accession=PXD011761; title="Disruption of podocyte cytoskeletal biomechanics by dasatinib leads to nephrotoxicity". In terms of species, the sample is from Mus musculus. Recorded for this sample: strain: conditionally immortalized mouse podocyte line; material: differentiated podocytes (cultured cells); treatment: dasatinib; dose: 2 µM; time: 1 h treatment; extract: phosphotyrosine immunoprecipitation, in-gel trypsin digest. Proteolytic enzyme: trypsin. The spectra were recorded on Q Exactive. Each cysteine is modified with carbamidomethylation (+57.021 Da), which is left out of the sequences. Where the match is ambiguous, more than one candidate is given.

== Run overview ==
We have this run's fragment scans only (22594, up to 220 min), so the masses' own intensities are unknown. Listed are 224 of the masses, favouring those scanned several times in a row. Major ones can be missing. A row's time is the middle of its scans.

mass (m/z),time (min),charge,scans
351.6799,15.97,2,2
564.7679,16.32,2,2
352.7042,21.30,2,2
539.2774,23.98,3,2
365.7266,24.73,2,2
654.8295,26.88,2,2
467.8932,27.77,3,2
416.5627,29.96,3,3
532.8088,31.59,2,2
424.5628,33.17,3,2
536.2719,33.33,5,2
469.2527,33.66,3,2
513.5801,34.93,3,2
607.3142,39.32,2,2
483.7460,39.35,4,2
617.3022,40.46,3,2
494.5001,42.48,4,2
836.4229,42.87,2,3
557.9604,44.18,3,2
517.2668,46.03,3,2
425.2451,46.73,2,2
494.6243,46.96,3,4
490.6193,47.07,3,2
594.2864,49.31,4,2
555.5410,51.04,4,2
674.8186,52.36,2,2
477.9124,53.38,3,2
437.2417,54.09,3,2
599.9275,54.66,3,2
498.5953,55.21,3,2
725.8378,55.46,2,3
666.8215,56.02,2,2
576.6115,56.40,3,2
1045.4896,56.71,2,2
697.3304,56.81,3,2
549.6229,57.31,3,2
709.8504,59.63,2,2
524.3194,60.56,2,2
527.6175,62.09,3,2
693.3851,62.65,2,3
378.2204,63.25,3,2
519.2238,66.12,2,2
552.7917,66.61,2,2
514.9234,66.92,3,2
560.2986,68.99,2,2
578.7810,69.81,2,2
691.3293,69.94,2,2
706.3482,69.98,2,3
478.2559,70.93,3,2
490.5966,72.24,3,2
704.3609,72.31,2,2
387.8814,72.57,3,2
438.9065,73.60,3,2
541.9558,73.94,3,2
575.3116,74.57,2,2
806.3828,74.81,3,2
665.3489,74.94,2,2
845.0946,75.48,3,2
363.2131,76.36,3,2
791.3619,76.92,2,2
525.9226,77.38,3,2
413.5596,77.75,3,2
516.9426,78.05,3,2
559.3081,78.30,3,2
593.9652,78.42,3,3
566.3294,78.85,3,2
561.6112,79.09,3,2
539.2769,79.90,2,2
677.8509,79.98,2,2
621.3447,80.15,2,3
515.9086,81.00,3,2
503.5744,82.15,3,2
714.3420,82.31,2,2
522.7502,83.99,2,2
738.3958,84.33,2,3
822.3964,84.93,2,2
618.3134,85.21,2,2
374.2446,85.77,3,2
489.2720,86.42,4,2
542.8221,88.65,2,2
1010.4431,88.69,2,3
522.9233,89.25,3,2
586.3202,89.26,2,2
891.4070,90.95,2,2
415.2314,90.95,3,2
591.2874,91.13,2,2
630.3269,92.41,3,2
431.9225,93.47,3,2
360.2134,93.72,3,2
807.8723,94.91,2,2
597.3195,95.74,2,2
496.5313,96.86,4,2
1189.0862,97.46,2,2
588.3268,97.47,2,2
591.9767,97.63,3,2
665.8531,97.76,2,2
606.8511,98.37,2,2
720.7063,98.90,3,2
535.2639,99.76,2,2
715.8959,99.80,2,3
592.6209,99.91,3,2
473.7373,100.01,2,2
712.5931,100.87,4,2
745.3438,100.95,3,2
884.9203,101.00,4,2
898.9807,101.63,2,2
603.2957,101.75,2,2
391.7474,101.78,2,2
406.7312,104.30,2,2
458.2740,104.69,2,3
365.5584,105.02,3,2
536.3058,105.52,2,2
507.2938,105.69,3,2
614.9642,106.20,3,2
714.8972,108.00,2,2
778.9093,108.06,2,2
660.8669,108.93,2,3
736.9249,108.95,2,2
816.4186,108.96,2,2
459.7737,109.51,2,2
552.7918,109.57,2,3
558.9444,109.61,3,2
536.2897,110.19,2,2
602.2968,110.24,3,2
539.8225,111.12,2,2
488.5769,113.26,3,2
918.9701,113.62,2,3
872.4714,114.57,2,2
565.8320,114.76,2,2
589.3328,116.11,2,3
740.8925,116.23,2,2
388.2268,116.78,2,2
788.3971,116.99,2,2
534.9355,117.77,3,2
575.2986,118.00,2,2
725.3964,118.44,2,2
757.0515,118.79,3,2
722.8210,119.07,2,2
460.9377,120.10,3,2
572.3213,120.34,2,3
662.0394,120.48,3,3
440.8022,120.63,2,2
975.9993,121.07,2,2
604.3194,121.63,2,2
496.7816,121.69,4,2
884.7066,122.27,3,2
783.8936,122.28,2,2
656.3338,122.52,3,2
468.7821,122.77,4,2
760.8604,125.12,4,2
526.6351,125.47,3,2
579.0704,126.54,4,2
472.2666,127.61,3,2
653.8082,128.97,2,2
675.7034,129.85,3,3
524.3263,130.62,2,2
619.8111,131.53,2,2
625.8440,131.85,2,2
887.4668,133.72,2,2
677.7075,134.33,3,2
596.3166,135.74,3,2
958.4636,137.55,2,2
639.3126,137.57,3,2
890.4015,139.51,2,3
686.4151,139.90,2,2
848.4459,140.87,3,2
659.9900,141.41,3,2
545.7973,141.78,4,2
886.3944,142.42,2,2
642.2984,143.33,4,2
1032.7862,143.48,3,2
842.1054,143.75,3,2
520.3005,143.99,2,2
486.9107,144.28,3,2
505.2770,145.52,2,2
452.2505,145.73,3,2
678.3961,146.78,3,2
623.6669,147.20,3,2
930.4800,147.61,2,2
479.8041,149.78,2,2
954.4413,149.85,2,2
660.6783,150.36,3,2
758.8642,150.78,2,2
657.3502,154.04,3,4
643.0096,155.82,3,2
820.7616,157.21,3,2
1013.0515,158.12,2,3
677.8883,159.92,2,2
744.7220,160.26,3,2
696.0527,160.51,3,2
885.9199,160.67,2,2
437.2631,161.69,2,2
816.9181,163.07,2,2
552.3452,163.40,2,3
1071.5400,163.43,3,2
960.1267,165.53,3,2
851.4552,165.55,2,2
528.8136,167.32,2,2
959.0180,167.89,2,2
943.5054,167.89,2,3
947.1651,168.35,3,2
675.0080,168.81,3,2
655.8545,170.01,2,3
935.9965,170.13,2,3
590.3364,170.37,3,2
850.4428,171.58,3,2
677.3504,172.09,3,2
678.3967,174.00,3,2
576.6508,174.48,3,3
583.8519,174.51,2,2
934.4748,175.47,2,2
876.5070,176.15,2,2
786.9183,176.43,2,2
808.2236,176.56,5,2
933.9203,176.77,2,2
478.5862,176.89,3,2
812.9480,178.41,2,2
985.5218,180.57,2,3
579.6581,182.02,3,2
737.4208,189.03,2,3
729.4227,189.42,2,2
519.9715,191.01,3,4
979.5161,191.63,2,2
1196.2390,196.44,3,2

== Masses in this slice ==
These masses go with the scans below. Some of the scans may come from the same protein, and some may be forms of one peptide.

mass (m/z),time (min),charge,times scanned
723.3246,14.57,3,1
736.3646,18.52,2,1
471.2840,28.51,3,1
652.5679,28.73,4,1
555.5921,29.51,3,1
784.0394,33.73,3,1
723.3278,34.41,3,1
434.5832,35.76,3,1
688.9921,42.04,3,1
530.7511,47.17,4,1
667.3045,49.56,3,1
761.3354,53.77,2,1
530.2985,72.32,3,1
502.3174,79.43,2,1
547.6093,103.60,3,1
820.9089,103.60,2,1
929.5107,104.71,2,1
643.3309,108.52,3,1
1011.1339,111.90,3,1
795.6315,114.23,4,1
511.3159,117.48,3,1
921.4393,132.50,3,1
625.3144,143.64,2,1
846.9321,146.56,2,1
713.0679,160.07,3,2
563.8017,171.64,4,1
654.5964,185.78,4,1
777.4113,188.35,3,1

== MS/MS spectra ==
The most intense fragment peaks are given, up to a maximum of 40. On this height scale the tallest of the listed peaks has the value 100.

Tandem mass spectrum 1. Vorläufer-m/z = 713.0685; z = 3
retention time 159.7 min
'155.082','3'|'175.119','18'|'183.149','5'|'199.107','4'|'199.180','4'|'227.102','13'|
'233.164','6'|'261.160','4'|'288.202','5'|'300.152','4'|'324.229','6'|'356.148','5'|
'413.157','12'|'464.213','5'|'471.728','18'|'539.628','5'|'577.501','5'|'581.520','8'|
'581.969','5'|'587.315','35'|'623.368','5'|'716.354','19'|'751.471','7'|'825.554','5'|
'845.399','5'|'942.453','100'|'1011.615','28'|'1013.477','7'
Marked peaks:
175.119	y1 +R
587.315	y5
716.354	y6 +E
845.399	y7 +E
942.453	y8 +P
471.728	y8(2+)
1013.477	y9 +A
261.160	b2 +FL
825.554	b7
1011.615	b9 +GE
233.164	a2
199.107	int(PE-CO)
227.102	int(PE)
300.152	int(IGE)
324.229	int(PLL)
Call: FLKPLLIGELAPEEPSLDR
Conf.: very high
Alternative assignments: none
Protein: Acyl-CoA 6-desaturase (Fads2, Q9Z0R9)

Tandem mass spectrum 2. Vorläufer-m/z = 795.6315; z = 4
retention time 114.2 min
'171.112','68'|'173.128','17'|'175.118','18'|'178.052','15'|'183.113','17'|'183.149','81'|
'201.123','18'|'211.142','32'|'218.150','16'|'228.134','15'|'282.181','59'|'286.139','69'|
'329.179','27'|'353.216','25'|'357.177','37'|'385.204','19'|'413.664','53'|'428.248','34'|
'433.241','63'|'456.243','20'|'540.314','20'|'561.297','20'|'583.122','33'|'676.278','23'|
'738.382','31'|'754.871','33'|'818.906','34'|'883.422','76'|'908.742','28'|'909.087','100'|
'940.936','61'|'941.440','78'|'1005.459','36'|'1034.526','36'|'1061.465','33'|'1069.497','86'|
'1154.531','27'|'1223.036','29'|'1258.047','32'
Marked peaks:
218.150	y2 +AK
433.241	y4 +SQ
561.297	y5 +Q
754.871	y13(2+)
818.906	y14(2+) +Q
883.422	y15(2+) +E
940.936	y16(2+) +D
1005.459	y17(2+) +E
1069.497	y18(2+) +Q
908.742	y24(3+)
171.112	b2 +VA
286.139	b3 +D
456.243	b5 +GL
201.123	y2-NH3
329.179	y3-NH3
428.248	a5
183.149	int(LP-CO)
211.142	int(LP)
282.181	int(PLA)
353.216	int(PLAA)
357.177	int(DLQ)
941.440	y16(2+) 13C
Call: VADGLPLAASM[Oxidation]QEDEQSGRDLQQYQSQAK
Conf.: high
Alternative assignments: none
Protein: Vesicle-trafficking protein SEC22b (Sec22b, O08547)

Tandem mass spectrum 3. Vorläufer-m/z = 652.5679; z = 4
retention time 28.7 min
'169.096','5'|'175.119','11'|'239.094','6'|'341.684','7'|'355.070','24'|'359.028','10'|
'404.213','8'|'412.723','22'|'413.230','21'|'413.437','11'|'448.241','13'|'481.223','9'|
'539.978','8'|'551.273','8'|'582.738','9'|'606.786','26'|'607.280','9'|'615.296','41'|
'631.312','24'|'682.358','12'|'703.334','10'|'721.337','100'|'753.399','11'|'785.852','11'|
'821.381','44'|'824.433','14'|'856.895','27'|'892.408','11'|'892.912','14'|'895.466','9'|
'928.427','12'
Marked peaks:
175.119	y1 +R
551.273	y9(2+)
615.296	y10(2+) +Q
721.337	y12(2+) +PD
481.223	y12(3+)
785.852	y13(2+) +E
821.381	y14(2+) +A
856.895	y15(2+) +A
892.408	y16(2+) +A
682.358	b6
341.684	b6(2+)
753.399	b7 +A
824.433	b8 +A
412.723	b8(2+)
895.466	b9 +A
448.241	b9(2+)
606.786	y10-NH3(2+)
404.213	b8-NH3(2+)
892.912	y16(2+) 13C
Call: TRQPQAAAAAAEPDQPQGEETRER
Conf.: high
Alternative assignments: none
Protein: A disintegrin and metalloproteinase with thrombospondin motifs 5 (Adamts5, Q9R001)

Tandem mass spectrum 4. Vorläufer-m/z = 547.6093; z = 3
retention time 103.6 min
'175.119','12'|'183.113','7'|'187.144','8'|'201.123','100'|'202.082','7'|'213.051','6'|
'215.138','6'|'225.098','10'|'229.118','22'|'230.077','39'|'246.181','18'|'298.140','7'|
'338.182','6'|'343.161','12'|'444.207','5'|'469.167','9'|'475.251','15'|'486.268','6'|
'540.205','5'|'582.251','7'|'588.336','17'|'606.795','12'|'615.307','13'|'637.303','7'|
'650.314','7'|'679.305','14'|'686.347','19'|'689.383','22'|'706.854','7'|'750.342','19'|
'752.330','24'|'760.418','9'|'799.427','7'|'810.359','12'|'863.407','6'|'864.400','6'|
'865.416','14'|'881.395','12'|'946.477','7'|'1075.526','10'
Marked peaks:
246.181	y2 +VK
475.251	y4 +ND
588.336	y5 +L
689.383	y6 +T
760.418	y7 +A
946.477	y9 +DA
1075.526	y10 +E
606.795	y11(2+) +H
650.314	y12(2+) +S
706.854	y13(2+) +L
229.118	b2 +DL
810.359	b7
881.395	b8 +A
201.123	a2
187.144	int(TL-CO)
202.082	int(ND-CO)
215.138	int(TL)
225.098	int(SH)
230.077	int(ND)
338.182	int(LSH)
343.161	int(LND)
444.207	int(TLND)
469.167	int(SHED)
Call: DLLSHEDAATLNDVK
Conf.: very high
Alternative assignments: none
Protein: Calcium uniporter protein, mitochondrial (Mcu, Q3UMR5)

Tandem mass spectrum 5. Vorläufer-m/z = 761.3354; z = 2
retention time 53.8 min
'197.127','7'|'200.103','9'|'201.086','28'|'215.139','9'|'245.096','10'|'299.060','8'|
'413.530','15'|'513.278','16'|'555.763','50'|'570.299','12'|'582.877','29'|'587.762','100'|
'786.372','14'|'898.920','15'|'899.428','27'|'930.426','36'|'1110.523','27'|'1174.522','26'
Marked peaks:
513.278	y5
570.299	y6 +G
786.372	y8 +ES
930.426	y10 +GS
1174.522	y12 +PM[Oxidation]
587.762	y12(2+)
201.086	b2 +EA
1110.523	y12-CH4SO
555.763	y12-CH4SO(2+)
245.096	int(PM[Oxidation])
Call: EAFPM[Oxidation]GSESGPPSGR
Conf.: high
Alternative assignments: none
Protein: Splicing regulator ARVCF (Arvcf, P98203)

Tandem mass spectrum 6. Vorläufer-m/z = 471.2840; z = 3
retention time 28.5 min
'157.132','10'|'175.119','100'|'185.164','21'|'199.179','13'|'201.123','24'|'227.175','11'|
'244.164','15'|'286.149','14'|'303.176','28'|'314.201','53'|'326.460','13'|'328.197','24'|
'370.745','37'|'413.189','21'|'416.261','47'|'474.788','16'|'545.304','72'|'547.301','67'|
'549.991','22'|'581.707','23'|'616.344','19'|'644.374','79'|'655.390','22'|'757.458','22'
Marked peaks:
175.119	y1 +R
303.176	y2 +Q
416.261	y3 +I
545.304	y4 +E
644.374	y5 +V
757.458	y6 +L
655.390	b5
328.197	b5(2+)
286.149	y2-NH3
199.179	int(LL-CO)
227.175	int(LL)
Call: RKQELLVEIQR
Conf.: very high
Alternative assignments: none
Protein: Cytohesin-2 (Cyth2, P63034)

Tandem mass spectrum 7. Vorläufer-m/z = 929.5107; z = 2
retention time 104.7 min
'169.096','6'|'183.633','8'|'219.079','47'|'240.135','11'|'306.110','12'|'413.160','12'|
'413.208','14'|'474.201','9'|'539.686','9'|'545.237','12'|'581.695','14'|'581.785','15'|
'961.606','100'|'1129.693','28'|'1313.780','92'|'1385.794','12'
Marked peaks:
961.606	y9
1129.693	y11 +PA
1313.780	y13 +PS
219.079	b2 +M[Oxidation]A
306.110	b3 +S
474.201	b5 +PA
545.237	b6 +A
169.096	int(PA)
240.135	int(PAA)
Call: M[Oxidation]ASPAAPSPAPPPISPIIK
Conf.: high
Alternative assignments: none
Protein: Cdc42 effector protein 1 (Cdc42ep1, Q91W92)

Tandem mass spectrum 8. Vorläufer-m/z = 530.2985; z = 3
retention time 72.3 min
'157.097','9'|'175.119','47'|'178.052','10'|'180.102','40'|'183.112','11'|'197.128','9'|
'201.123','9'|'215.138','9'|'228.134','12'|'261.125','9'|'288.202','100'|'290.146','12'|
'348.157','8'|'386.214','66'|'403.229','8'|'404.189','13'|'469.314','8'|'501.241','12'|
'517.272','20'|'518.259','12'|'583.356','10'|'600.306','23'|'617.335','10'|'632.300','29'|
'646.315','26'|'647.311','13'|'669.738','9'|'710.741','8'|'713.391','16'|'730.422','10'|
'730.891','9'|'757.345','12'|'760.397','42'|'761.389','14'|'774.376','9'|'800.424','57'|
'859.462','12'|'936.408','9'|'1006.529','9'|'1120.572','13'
Marked peaks:
175.119	y1 +R
288.202	y2 +I
403.229	y3 +D
518.259	y4 +D
632.300	y5 +N
760.397	y6 +K
859.462	y7 +V
1006.529	y8 +F
1120.572	y9 +N
617.335	y10(2+) +I
730.891	y13(2+) +GVA
469.314	b5
583.356	b6 +N
730.422	b7 +F
713.391	b7-NH3
157.097	int(GV)
228.134	int(IN)
Call: KGVAINFVKNDDIR
Conf.: very high
Alternative assignments: none
Protein: Eukaryotic initiation factor 4A-III (Eif4a3, Q91VC3)
Likely also present: IM[Oxidation]SIVDPNR, charge 2, m/z 530.77; its peaks: b2 261.125, b3 348.157, y3 386.214, y4 501.241, y5 600.306, y7 800.424

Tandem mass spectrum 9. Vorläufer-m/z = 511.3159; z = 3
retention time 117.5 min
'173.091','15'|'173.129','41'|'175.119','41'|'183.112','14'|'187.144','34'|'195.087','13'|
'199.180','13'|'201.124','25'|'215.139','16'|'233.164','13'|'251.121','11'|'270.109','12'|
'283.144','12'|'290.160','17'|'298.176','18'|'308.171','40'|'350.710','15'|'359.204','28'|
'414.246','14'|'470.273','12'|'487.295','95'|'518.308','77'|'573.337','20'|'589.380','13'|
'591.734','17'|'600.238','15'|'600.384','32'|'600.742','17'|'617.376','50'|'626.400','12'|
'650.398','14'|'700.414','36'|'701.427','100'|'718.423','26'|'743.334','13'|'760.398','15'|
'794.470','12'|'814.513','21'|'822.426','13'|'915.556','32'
Marked peaks:
487.295	y4
600.384	y5 +L
701.427	y6 +T
814.513	y7 +L
915.556	y8 +T
195.087	b2 +HG
308.171	b3 +L
518.308	b5 +PL
617.376	b6 +V
718.423	b7 +T
470.273	y4-NH3
290.160	b3-H2O
700.414	b7-H2O
350.710	b7-H2O(2+)
589.380	a6
173.129	int(VT-CO)
183.112	int(VT-H2O)
187.144	int(TL-CO)
201.124	int(VT)
215.139	int(TL)
298.176	int(LPS)
Call: HGLPLVTLTLPSRK
Conf.: very high
Alternative assignments: none
Protein: Calcium uniporter regulatory subunit MCUb, mitochondrial (Mcub, Q810S1)

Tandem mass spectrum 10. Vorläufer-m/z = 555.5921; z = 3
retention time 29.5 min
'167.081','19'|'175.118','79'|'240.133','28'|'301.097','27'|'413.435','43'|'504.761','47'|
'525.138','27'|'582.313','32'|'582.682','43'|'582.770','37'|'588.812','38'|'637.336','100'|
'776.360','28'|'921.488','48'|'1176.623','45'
Marked peaks:
175.118	y1 +R
921.488	y9
504.761	y10(2+) +S
1176.623	y12 +PA
588.812	y12(2+)
637.336	y13(2+) +P
Call: ACCPPASPSASHVPAR
Conf.: high
Alternative assignments: none
Protein: Adhesion G protein-coupled receptor A2 (Adgra2, Q91ZV8)

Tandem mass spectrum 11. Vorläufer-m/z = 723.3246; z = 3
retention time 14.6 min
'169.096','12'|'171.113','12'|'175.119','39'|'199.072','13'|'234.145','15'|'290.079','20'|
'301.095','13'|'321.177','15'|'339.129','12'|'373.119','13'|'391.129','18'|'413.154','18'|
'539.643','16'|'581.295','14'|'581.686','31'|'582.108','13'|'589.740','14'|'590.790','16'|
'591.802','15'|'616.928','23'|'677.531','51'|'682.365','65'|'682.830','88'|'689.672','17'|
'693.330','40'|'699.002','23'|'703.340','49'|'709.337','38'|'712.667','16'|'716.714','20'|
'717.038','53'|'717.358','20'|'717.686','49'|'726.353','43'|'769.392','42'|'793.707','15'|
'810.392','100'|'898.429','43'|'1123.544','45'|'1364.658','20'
Marked peaks:
175.119	y1 +R
682.365	y6
769.392	y7 +S
898.429	y8 +E
1123.544	y10 +PQ
590.790	y11(2+) +G
1364.658	y13 +PS
682.830	y13(2+)
726.353	y14(2+) +S
810.392	y16(2+) +PA
301.095	b3-H2O
169.096	int(PA)
290.079	int(CE)
373.119	int(CET-H2O)
391.129	int(CET)
Call: ASCETPASPSGPQESPSVHSR
Conf.: high
Alternative assignments: none
Protein: A disintegrin and metalloproteinase with thrombospondin motifs 5 (Adamts5, Q9R001)

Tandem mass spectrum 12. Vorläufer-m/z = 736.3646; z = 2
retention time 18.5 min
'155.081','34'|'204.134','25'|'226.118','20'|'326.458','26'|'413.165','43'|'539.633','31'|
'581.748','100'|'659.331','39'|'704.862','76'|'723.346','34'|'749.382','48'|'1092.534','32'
Marked peaks:
204.134	y2 +GK
749.382	y7
1092.534	y12
659.331	y14(2+) +PQ
155.081	b2 +PG
723.346	b9
226.118	int(PQ)
Call: PGPQGGTGAPTM[Oxidation]SLGK
Conf.: high
Alternative assignments: none
Protein: Cdc42 effector protein 1 (Cdc42ep1, Q91W92)

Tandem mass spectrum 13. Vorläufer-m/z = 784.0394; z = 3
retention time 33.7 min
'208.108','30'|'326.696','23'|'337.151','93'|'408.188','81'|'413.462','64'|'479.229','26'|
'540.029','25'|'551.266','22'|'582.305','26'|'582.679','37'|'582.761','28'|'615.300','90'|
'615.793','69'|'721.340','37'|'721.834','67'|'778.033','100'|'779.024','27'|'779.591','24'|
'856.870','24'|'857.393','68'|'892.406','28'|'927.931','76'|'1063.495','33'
Against scan 3, this peptide measures about 257.15 Da lighter. Shared peaks include that scan's y9(2+), y10(2+), y12(2+) and y16(2+).
Marked peaks:
551.266	y9(2+)
615.300	y10(2+) +Q
721.340	y12(2+) +PD
892.406	y16(2+)
927.931	y17(2+) +A
208.108	b2-H2O
337.151	b3-NH3
408.188	b4-NH3
479.229	b5-NH3
778.033	precursor-H2O(3+)
Call: QPQAAAAAAEPDQPQGEETRER
Conf.: low
Alternative assignments: none
Protein: A disintegrin and metalloproteinase with thrombospondin motifs 5 (Adamts5, Q9R001), if the peptide is right

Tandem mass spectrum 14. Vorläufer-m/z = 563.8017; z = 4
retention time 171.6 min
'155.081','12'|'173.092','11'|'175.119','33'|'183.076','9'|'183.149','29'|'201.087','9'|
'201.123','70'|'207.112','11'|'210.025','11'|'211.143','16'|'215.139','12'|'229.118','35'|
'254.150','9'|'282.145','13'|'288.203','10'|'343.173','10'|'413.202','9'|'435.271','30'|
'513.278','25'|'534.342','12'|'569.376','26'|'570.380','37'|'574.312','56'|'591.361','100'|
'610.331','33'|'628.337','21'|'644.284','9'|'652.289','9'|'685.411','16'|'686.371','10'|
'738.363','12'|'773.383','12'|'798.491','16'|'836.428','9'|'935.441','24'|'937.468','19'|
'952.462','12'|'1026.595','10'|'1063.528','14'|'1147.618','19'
Marked peaks:
175.119	y1 +R
288.203	y2 +L
435.271	y3 +F
534.342	y4 +V
591.361	y5 +G
935.441	b7
1063.528	b8 +K
738.363	b12(2+)
628.337	b10-H2O(2+)
413.202	int(PISD)
Call: ERCQFTLKPISDSVGVFLR
Conf.: high
Alternative assignments: none
Protein: Calcium uniporter protein, mitochondrial (Mcu, Q3UMR5)

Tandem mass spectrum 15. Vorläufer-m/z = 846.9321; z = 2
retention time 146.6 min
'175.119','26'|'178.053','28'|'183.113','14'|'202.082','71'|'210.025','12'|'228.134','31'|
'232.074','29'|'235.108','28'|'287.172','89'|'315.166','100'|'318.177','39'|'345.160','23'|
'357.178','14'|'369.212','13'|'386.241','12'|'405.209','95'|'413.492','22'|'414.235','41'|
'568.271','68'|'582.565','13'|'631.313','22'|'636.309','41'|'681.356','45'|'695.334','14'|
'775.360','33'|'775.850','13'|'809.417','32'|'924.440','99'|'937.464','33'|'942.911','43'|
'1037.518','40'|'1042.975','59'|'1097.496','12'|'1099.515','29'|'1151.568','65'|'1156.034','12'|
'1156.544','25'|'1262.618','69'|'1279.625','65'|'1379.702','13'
Marked peaks:
318.177	y4
405.209	y5 +S
568.271	y6 +Y
681.356	y7 +L
809.417	y8 +Q
924.440	y9 +D
1037.518	y10 +I
1151.568	y11 +N
1279.625	y12 +Q
202.082	b3 +SGG
315.166	b4 +L
414.235	b5 +V
631.313	y12-H2O(2+)
287.172	a4
386.241	a5
228.134	int(VQ)
357.178	int(IDQ)
Call: SGGLVQNIDQLYSGGGK
Conf.: very high
Alternative assignments: none
Protein: A disintegrin and metalloproteinase with thrombospondin motifs 5 (Adamts5, Q9R001)

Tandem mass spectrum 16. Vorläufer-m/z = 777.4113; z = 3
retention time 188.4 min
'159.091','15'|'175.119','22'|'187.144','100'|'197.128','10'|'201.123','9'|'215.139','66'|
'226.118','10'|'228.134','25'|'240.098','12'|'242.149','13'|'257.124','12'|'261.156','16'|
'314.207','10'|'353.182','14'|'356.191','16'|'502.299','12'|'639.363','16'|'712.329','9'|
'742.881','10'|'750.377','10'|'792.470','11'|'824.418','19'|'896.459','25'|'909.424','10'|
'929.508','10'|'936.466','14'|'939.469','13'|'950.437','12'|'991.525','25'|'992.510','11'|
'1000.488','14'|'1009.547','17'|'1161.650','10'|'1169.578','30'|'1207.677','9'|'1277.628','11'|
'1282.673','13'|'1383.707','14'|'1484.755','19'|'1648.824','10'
Marked peaks:
261.156	y2 +NK
502.299	y4 +QL
639.363	y5 +H
896.459	y7 +EQ
1009.547	y8 +I
1169.578	y9 +C
1282.673	y10 +L
1383.707	y11 +T
1484.755	y12 +T
742.881	y12(2+)
824.418	y13(2+) +Y
215.139	b2 +TL
314.207	b3 +V
1161.650	b10
991.525	y8-H2O
992.510	y8-NH3
936.466	y15-NH3(2+)
1000.488	y16-NH3(2+)
197.128	b2-H2O
929.508	b8-H2O
187.144	a2
228.134	int(VQ)
242.149	int(QL)
257.124	int(QQ)
356.191	int(VQQ)
Call: TLVQQLYTTLCIEQHQLNK
Conf.: very high
Alternative assignments: none
Protein: Calcium uniporter protein, mitochondrial (Mcu, Q3UMR5)

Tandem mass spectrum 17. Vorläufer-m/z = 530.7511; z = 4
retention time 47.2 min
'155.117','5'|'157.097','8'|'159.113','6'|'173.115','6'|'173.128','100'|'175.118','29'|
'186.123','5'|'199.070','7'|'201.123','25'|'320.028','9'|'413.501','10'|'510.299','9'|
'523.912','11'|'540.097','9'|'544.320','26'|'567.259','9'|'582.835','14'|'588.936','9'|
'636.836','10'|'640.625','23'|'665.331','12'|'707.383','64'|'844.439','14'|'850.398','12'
Marked peaks:
175.118	y1 +R
544.320	y5
707.383	y6 +Y
844.439	y7 +H
640.625	y17(3+)
201.123	b2 +SL
173.128	a2
157.097	int(GV)
Call: SLGVDM[Oxidation]DDKNNAHYAVQAR
Conf.: high
Alternative assignments: none
Protein: GTP-binding protein 4 (Gtpbp4, Q99ME9)

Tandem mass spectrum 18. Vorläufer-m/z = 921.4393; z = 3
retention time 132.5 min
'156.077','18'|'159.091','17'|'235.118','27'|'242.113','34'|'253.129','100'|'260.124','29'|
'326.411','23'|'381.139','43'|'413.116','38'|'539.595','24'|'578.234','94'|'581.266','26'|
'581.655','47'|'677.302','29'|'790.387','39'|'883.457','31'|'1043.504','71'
Marked peaks:
578.234	y5
677.302	y6 +V
790.387	y7 +L
883.457	b8
1043.504	b9 +C
159.091	W immonium
Call: REEAVNALCWGTGGETQILVGCADR
Conf.: low
Alternative assignments: none
Protein: WD repeat-containing protein 74 (Wdr74, Q8VCG3), if the peptide is right

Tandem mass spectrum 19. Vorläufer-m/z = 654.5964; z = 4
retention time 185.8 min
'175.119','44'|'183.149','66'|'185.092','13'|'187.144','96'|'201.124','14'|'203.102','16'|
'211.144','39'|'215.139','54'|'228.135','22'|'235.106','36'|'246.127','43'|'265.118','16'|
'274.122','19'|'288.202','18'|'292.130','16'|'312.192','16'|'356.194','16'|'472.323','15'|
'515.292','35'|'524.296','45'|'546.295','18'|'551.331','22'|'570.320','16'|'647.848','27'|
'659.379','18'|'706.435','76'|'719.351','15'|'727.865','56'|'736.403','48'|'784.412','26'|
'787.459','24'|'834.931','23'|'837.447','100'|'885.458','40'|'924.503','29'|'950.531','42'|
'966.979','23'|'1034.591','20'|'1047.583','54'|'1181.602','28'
Against scan 16, this peptide measures about 285.14 Da heavier. Shared peaks include scan 16's b2. Moved by the same mass, divided by the ion's charge: that scan's y2 to 546.295 (y4 here), y5 to 924.503 (y7 here), y7 to 1181.602 (y9 here), y12(2+) to 885.458 (y14(2+) here), y13(2+) to 966.979 (y15(2+) here).
Marked peaks:
175.119	y1 +R
546.295	y4 +NKE
659.379	y5 +L
924.503	y7 +HQ
1181.602	y9 +EQ
647.848	y10(2+) +I
727.865	y11(2+) +C
784.412	y12(2+) +L
834.931	y13(2+) +T
885.458	y14(2+) +T
966.979	y15(2+) +Y
215.139	b2 +TL
570.320	b5 +VQQ
719.351	y11-NH3(2+)
187.144	a2
356.194	int(VQQ)
Call: TLVQQLYTTLCIEQHQLNKER
Conf.: very high
Alternative assignments: none
Protein: Calcium uniporter protein, mitochondrial (Mcu, Q3UMR5)

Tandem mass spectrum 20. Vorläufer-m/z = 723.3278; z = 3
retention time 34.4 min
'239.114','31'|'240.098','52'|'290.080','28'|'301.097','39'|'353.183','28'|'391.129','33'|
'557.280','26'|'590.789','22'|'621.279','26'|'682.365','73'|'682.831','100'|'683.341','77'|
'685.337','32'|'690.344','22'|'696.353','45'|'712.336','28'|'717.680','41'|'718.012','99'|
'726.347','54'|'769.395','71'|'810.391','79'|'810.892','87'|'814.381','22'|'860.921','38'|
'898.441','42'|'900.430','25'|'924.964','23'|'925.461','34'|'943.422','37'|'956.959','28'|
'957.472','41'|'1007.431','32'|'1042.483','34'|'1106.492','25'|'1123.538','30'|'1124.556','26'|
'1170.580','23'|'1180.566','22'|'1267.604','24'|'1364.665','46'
The same precursor as scan 11, but 20 min later. The peaks in common include that scan's y7, y8, y10, y11(2+), y13, y13(2+), y14(2+) and y16(2+).
Marked peaks:
682.365	y6
769.395	y7 +S
898.441	y8 +E
1123.538	y10 +PQ
1180.566	y11 +G
590.789	y11(2+)
1267.604	y12 +S
1364.665	y13 +P
682.831	y13(2+)
726.347	y14(2+) +S
810.391	y16(2+) +PA
860.921	y17(2+) +T
301.097	b3-H2O
353.183	int(PASP)
391.129	int(CET)
810.892	y16(2+) 13C
Call: ASCETPASPSGPQESPSVHSR
Conf.: very high
Alternative assignments: none
Protein: A disintegrin and metalloproteinase with thrombospondin motifs 5 (Adamts5, Q9R001)

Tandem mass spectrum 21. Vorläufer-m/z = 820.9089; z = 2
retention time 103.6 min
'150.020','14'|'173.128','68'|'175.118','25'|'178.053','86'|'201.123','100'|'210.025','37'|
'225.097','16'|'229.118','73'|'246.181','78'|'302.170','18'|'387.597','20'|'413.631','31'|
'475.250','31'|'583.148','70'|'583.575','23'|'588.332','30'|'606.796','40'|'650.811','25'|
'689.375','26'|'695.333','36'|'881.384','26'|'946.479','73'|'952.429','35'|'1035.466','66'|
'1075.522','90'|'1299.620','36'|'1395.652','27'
The same neutral mass as scan 4, in a different charge state and at about the same time. The peaks in common include that scan's b8, y2, y4, y5, y6, y9, y10 and y11(2+).
Marked peaks:
246.181	y2 +VK
475.250	y4 +ND
588.332	y5 +L
689.375	y6 +T
946.479	y9 +DAA
1075.522	y10 +E
606.796	y11(2+) +H
1299.620	y12 +S
229.118	b2 +DL
695.333	b6
881.384	b8 +DA
952.429	b9 +A
1395.652	b13
1035.466	b10-H2O
201.123	a2
225.097	int(SH)
Call: DLLSHEDAATLNDVK
Conf.: very high
Alternative assignments: none
Protein: Calcium uniporter protein, mitochondrial (Mcu, Q3UMR5)

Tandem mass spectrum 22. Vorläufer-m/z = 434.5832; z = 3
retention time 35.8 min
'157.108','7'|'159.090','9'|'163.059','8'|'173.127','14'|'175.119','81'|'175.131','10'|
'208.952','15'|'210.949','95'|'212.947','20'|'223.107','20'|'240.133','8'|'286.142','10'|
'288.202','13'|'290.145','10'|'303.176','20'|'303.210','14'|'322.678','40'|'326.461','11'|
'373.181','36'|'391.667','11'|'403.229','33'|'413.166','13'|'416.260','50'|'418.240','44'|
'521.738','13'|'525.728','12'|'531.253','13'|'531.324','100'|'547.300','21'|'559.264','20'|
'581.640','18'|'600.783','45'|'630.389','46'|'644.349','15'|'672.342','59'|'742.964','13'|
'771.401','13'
Marked peaks:
303.210	y2 +RK
418.240	y3 +D
531.324	y4 +I
630.389	y5 +V
373.181	b3 +TDR
559.264	b4 +W
672.342	b5 +L
771.401	b6 +V
644.349	a5
159.090	W immonium
Call: TDRWLVIDRK
Conf.: very high
Alternative assignments: none
Protein: Acyl-CoA 6-desaturase (Fads2, Q9Z0R9)

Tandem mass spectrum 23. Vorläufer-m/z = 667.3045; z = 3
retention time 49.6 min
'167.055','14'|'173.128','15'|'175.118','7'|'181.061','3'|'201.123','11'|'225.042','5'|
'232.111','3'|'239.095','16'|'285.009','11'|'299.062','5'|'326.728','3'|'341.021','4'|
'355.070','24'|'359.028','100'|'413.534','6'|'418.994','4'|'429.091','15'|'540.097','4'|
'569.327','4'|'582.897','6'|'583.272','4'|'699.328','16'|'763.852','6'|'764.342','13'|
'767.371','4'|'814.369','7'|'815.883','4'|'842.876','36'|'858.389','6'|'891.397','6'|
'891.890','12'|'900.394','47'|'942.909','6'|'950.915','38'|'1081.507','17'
Marked peaks:
175.118	y1 +R
1081.507	y9
699.328	y11(2+) +CR
763.852	y12(2+) +E
814.369	y13(2+) +T
842.876	y14(2+) +G
900.394	y15(2+) +D
950.915	y16(2+) +T
201.123	b2 +VT
891.397	y15-H2O(2+)
173.128	a2
891.890	y15-H2O(2+) 13C
Call: VTDGTECRPYSNSVCVR
Conf.: very high
Alternative assignments: none
Protein: A disintegrin and metalloproteinase with thrombospondin motifs 5 (Adamts5, Q9R001)

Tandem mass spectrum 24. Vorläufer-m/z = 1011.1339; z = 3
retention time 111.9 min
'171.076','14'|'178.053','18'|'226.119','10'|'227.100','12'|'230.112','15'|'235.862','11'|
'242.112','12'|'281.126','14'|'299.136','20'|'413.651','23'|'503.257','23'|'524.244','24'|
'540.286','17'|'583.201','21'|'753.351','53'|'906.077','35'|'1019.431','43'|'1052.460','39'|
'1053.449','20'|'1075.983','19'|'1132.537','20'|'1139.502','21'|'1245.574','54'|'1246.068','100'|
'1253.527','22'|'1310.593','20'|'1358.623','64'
Marked peaks:
503.257	y5
753.351	y7 +SY
1052.460	y10 +PSD
1139.502	y11 +S
1253.527	y12 +N
1019.431	y20(2+)
1075.983	y21(2+) +L
1132.537	y22(2+) +L
1245.574	y24(2+) +PE
230.112	b3 +AGT
299.136	b4-H2O
524.244	b7-H2O
226.119	int(PGA)
242.112	int(SPG)
1246.068	y24(2+) 13C
Call: AGTSPGAPELLSSESGSLHNSPSDSYPGSSR
Conf.: high
Alternative assignments: none
Protein: Adhesion G protein-coupled receptor A2 (Adgra2, Q91ZV8)

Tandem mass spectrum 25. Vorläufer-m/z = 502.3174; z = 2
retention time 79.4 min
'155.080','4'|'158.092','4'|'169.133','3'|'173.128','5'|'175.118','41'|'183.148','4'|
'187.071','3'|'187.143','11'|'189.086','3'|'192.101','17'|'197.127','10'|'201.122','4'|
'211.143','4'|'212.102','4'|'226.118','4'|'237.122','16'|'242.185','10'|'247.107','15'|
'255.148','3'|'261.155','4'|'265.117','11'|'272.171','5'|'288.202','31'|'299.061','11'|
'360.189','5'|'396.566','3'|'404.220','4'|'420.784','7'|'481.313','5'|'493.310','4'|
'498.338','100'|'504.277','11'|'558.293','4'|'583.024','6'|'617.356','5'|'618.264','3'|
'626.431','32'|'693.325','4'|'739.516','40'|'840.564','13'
Marked peaks:
175.118	y1 +R
288.202	y2 +L
498.338	y4 +PL
626.431	y5 +K
739.516	y6 +L
840.564	y7 +T
420.784	y7(2+)
265.117	b2 +YT
158.092	y1-NH3
481.313	y4-NH3
247.107	b2-H2O
360.189	b3-H2O
237.122	a2
493.310	precursor-H2O(2+)
183.148	int(PL-CO)
211.143	int(PL)
242.185	int(LK)
Call: YTLKPLLR
Conf.: very high
Alternative assignments: none
Protein: A disintegrin and metalloproteinase with thrombospondin motifs 5 (Adamts5, Q9R001)

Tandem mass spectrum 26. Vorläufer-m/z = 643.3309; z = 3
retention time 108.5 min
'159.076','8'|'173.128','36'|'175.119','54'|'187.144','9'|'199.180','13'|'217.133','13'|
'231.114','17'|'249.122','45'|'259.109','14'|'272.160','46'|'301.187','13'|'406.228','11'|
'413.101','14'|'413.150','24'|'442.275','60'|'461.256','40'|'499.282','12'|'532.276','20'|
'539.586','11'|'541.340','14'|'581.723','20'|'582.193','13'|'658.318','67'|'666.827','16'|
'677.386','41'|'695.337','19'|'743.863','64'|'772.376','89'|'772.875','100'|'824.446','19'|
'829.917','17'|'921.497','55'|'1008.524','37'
Marked peaks:
175.119	y1 +R
532.276	y9(2+)
666.827	y12(2+) +PGD
695.337	y13(2+) +G
743.863	y14(2+) +P
772.376	y15(2+) +G
159.076	b2 +TG
272.160	b3 +L
658.318	y12-NH3(2+)
231.114	int(FT-H2O)
249.122	int(FT)
772.875	y15(2+) 13C
Call: TGLLGPGPGDGCFTLPGRR
Conf.: high
Alternative assignments: none
Protein: Splicing regulator ARVCF (Arvcf, P98203)

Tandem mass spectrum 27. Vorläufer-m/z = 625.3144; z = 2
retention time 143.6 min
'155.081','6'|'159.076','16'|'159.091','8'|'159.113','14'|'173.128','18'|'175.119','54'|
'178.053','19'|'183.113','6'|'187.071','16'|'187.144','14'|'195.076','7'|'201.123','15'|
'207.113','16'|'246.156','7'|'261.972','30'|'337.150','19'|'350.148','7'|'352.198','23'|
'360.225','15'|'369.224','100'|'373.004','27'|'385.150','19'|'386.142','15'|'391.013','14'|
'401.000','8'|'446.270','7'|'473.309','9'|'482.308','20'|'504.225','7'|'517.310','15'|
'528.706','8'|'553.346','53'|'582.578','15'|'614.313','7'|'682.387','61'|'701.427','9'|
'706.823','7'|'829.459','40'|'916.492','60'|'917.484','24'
Marked peaks:
175.119	y1 +R
369.224	y3 +PP
482.308	y4 +L
553.346	y5 +A
682.387	y6 +E
829.459	y7 +F
916.492	y8 +S
187.071	b2 +EG
352.198	y3-NH3
159.076	a2
Call: EGFSFEALPPR
Conf.: very high
Alternative assignments: none
Protein: A disintegrin and metalloproteinase with thrombospondin motifs 5 (Adamts5, Q9R001)

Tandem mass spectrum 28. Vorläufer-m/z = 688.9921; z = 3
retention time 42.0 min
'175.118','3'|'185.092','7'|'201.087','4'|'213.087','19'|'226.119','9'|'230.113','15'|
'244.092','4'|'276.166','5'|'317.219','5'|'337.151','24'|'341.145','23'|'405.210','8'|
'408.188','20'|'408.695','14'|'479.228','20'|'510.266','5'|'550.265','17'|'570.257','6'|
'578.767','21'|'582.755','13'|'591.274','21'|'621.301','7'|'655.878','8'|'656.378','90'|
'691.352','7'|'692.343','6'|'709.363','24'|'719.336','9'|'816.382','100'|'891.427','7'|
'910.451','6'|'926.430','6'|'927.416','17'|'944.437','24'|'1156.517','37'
Marked peaks:
175.118	y1 +R
276.166	y2 +T
405.210	y3 +E
591.274	y5 +GE
719.336	y6 +Q
816.382	y7 +P
408.695	y7(2+)
944.437	y8 +Q
1156.517	y10 +PD
578.767	y10(2+)
226.119	b2 +QP
709.363	b8
926.430	y8-H2O
927.416	y8-NH3
570.257	y10-NH3(2+)
337.151	b3-NH3
408.188	b4-NH3
479.228	b5-NH3
550.265	b6-NH3
621.301	b7-NH3
691.352	b8-H2O
692.343	b8-NH3
891.427	b10-H2O
185.092	int(PD-CO)
201.087	int(AE)
213.087	int(PD)
244.092	int(DQ)
341.145	int(PDQ)
510.266	int(PQAAAA)
Call: QPQAAAAAAEPDQPQGEETR
Conf.: very high
Alternative assignments: none
Protein: A disintegrin and metalloproteinase with thrombospondin motifs 5 (Adamts5, Q9R001)

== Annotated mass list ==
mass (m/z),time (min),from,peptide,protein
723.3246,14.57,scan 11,ASCETPASPSGPQESPSVHSR,Adamts5
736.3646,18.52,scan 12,PGPQGGTGAPTM[Oxidation]SLGK,Cdc42ep1
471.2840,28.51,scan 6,RKQELLVEIQR,Cyth2
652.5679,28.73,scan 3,TRQPQAAAAAAEPDQPQGEETRER,Adamts5
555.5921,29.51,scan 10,ACCPPASPSASHVPAR,Adgra2
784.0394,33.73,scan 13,QPQAAAAAAEPDQPQGEETRER (uncertain),"Adamts5, if the peptide is right"
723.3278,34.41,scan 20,ASCETPASPSGPQESPSVHSR,Adamts5
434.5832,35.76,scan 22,TDRWLVIDRK,Fads2
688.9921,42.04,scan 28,QPQAAAAAAEPDQPQGEETR,Adamts5
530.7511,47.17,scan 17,SLGVDM[Oxidation]DDKNNAHYAVQAR,Gtpbp4
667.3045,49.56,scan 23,VTDGTECRPYSNSVCVR,Adamts5
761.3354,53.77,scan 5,EAFPM[Oxidation]GSESGPPSGR,Arvcf
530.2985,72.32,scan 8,KGVAINFVKNDDIR,Eif4a3
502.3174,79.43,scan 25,YTLKPLLR,Adamts5
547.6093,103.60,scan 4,DLLSHEDAATLNDVK,Mcu
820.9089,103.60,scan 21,DLLSHEDAATLNDVK,Mcu
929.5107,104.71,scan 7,M[Oxidation]ASPAAPSPAPPPISPIIK,Cdc42ep1
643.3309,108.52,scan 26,TGLLGPGPGDGCFTLPGRR,Arvcf
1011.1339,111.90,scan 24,AGTSPGAPELLSSESGSLHNSPSDSYPGSSR,Adgra2
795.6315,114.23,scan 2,VADGLPLAASM[Oxidation]QEDEQSGRDLQQYQSQAK,Sec22b
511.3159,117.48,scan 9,HGLPLVTLTLPSRK,Mcub
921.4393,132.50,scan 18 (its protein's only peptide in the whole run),REEAVNALCWGTGGETQILVGCADR (uncertain),"Wdr74, if the peptide is right (rests on one peptide)"
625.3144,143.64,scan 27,EGFSFEALPPR,Adamts5
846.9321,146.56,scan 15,SGGLVQNIDQLYSGGGK,Adamts5
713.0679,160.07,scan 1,FLKPLLIGELAPEEPSLDR,Fads2
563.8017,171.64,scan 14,ERCQFTLKPISDSVGVFLR,Mcu
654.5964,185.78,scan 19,TLVQQLYTTLCIEQHQLNKER,Mcu
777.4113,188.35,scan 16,TLVQQLYTTLCIEQHQLNK,Mcu

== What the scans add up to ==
- Scans 1 and 22: 2 peptides of Acyl-CoA 6-desaturase (Fads2, Q9Z0R9). These scans cover residues 33-42 and 85-103 of its 444 residues.
- Scans 3, 11, 15, 20, 23, 25, 27 and 28: 7 peptides of A disintegrin and metalloproteinase with thrombospondin motifs 5 (Adamts5, Q9R001). These scans cover residues 36-59, 71-87, 165-172, 196-227 and 684-700 of its 930 residues. Scan 13 may belong here too.
- Scans 4, 14, 16, 19 and 21: 4 peptides of Calcium uniporter protein, mitochondrial (Mcu, Q3UMR5). These scans cover residues 94-112 and 165-200 of its 350 residues.
- Scans 5 and 26: 2 peptides of Splicing regulator ARVCF (Arvcf, P98203). These scans cover residues 217-250 of its 962 residues.
- Scans 7 and 12: 2 peptides of Cdc42 effector protein 1 (Cdc42ep1, Q91W92). These scans cover residues 2-17 and 99-117 of its 409 residues.
- Scans 10 and 24: 2 peptides of Adhesion G protein-coupled receptor A2 (Adgra2, Q91ZV8). These scans cover residues 1079-1094 and 1202-1232 of its 1336 residues.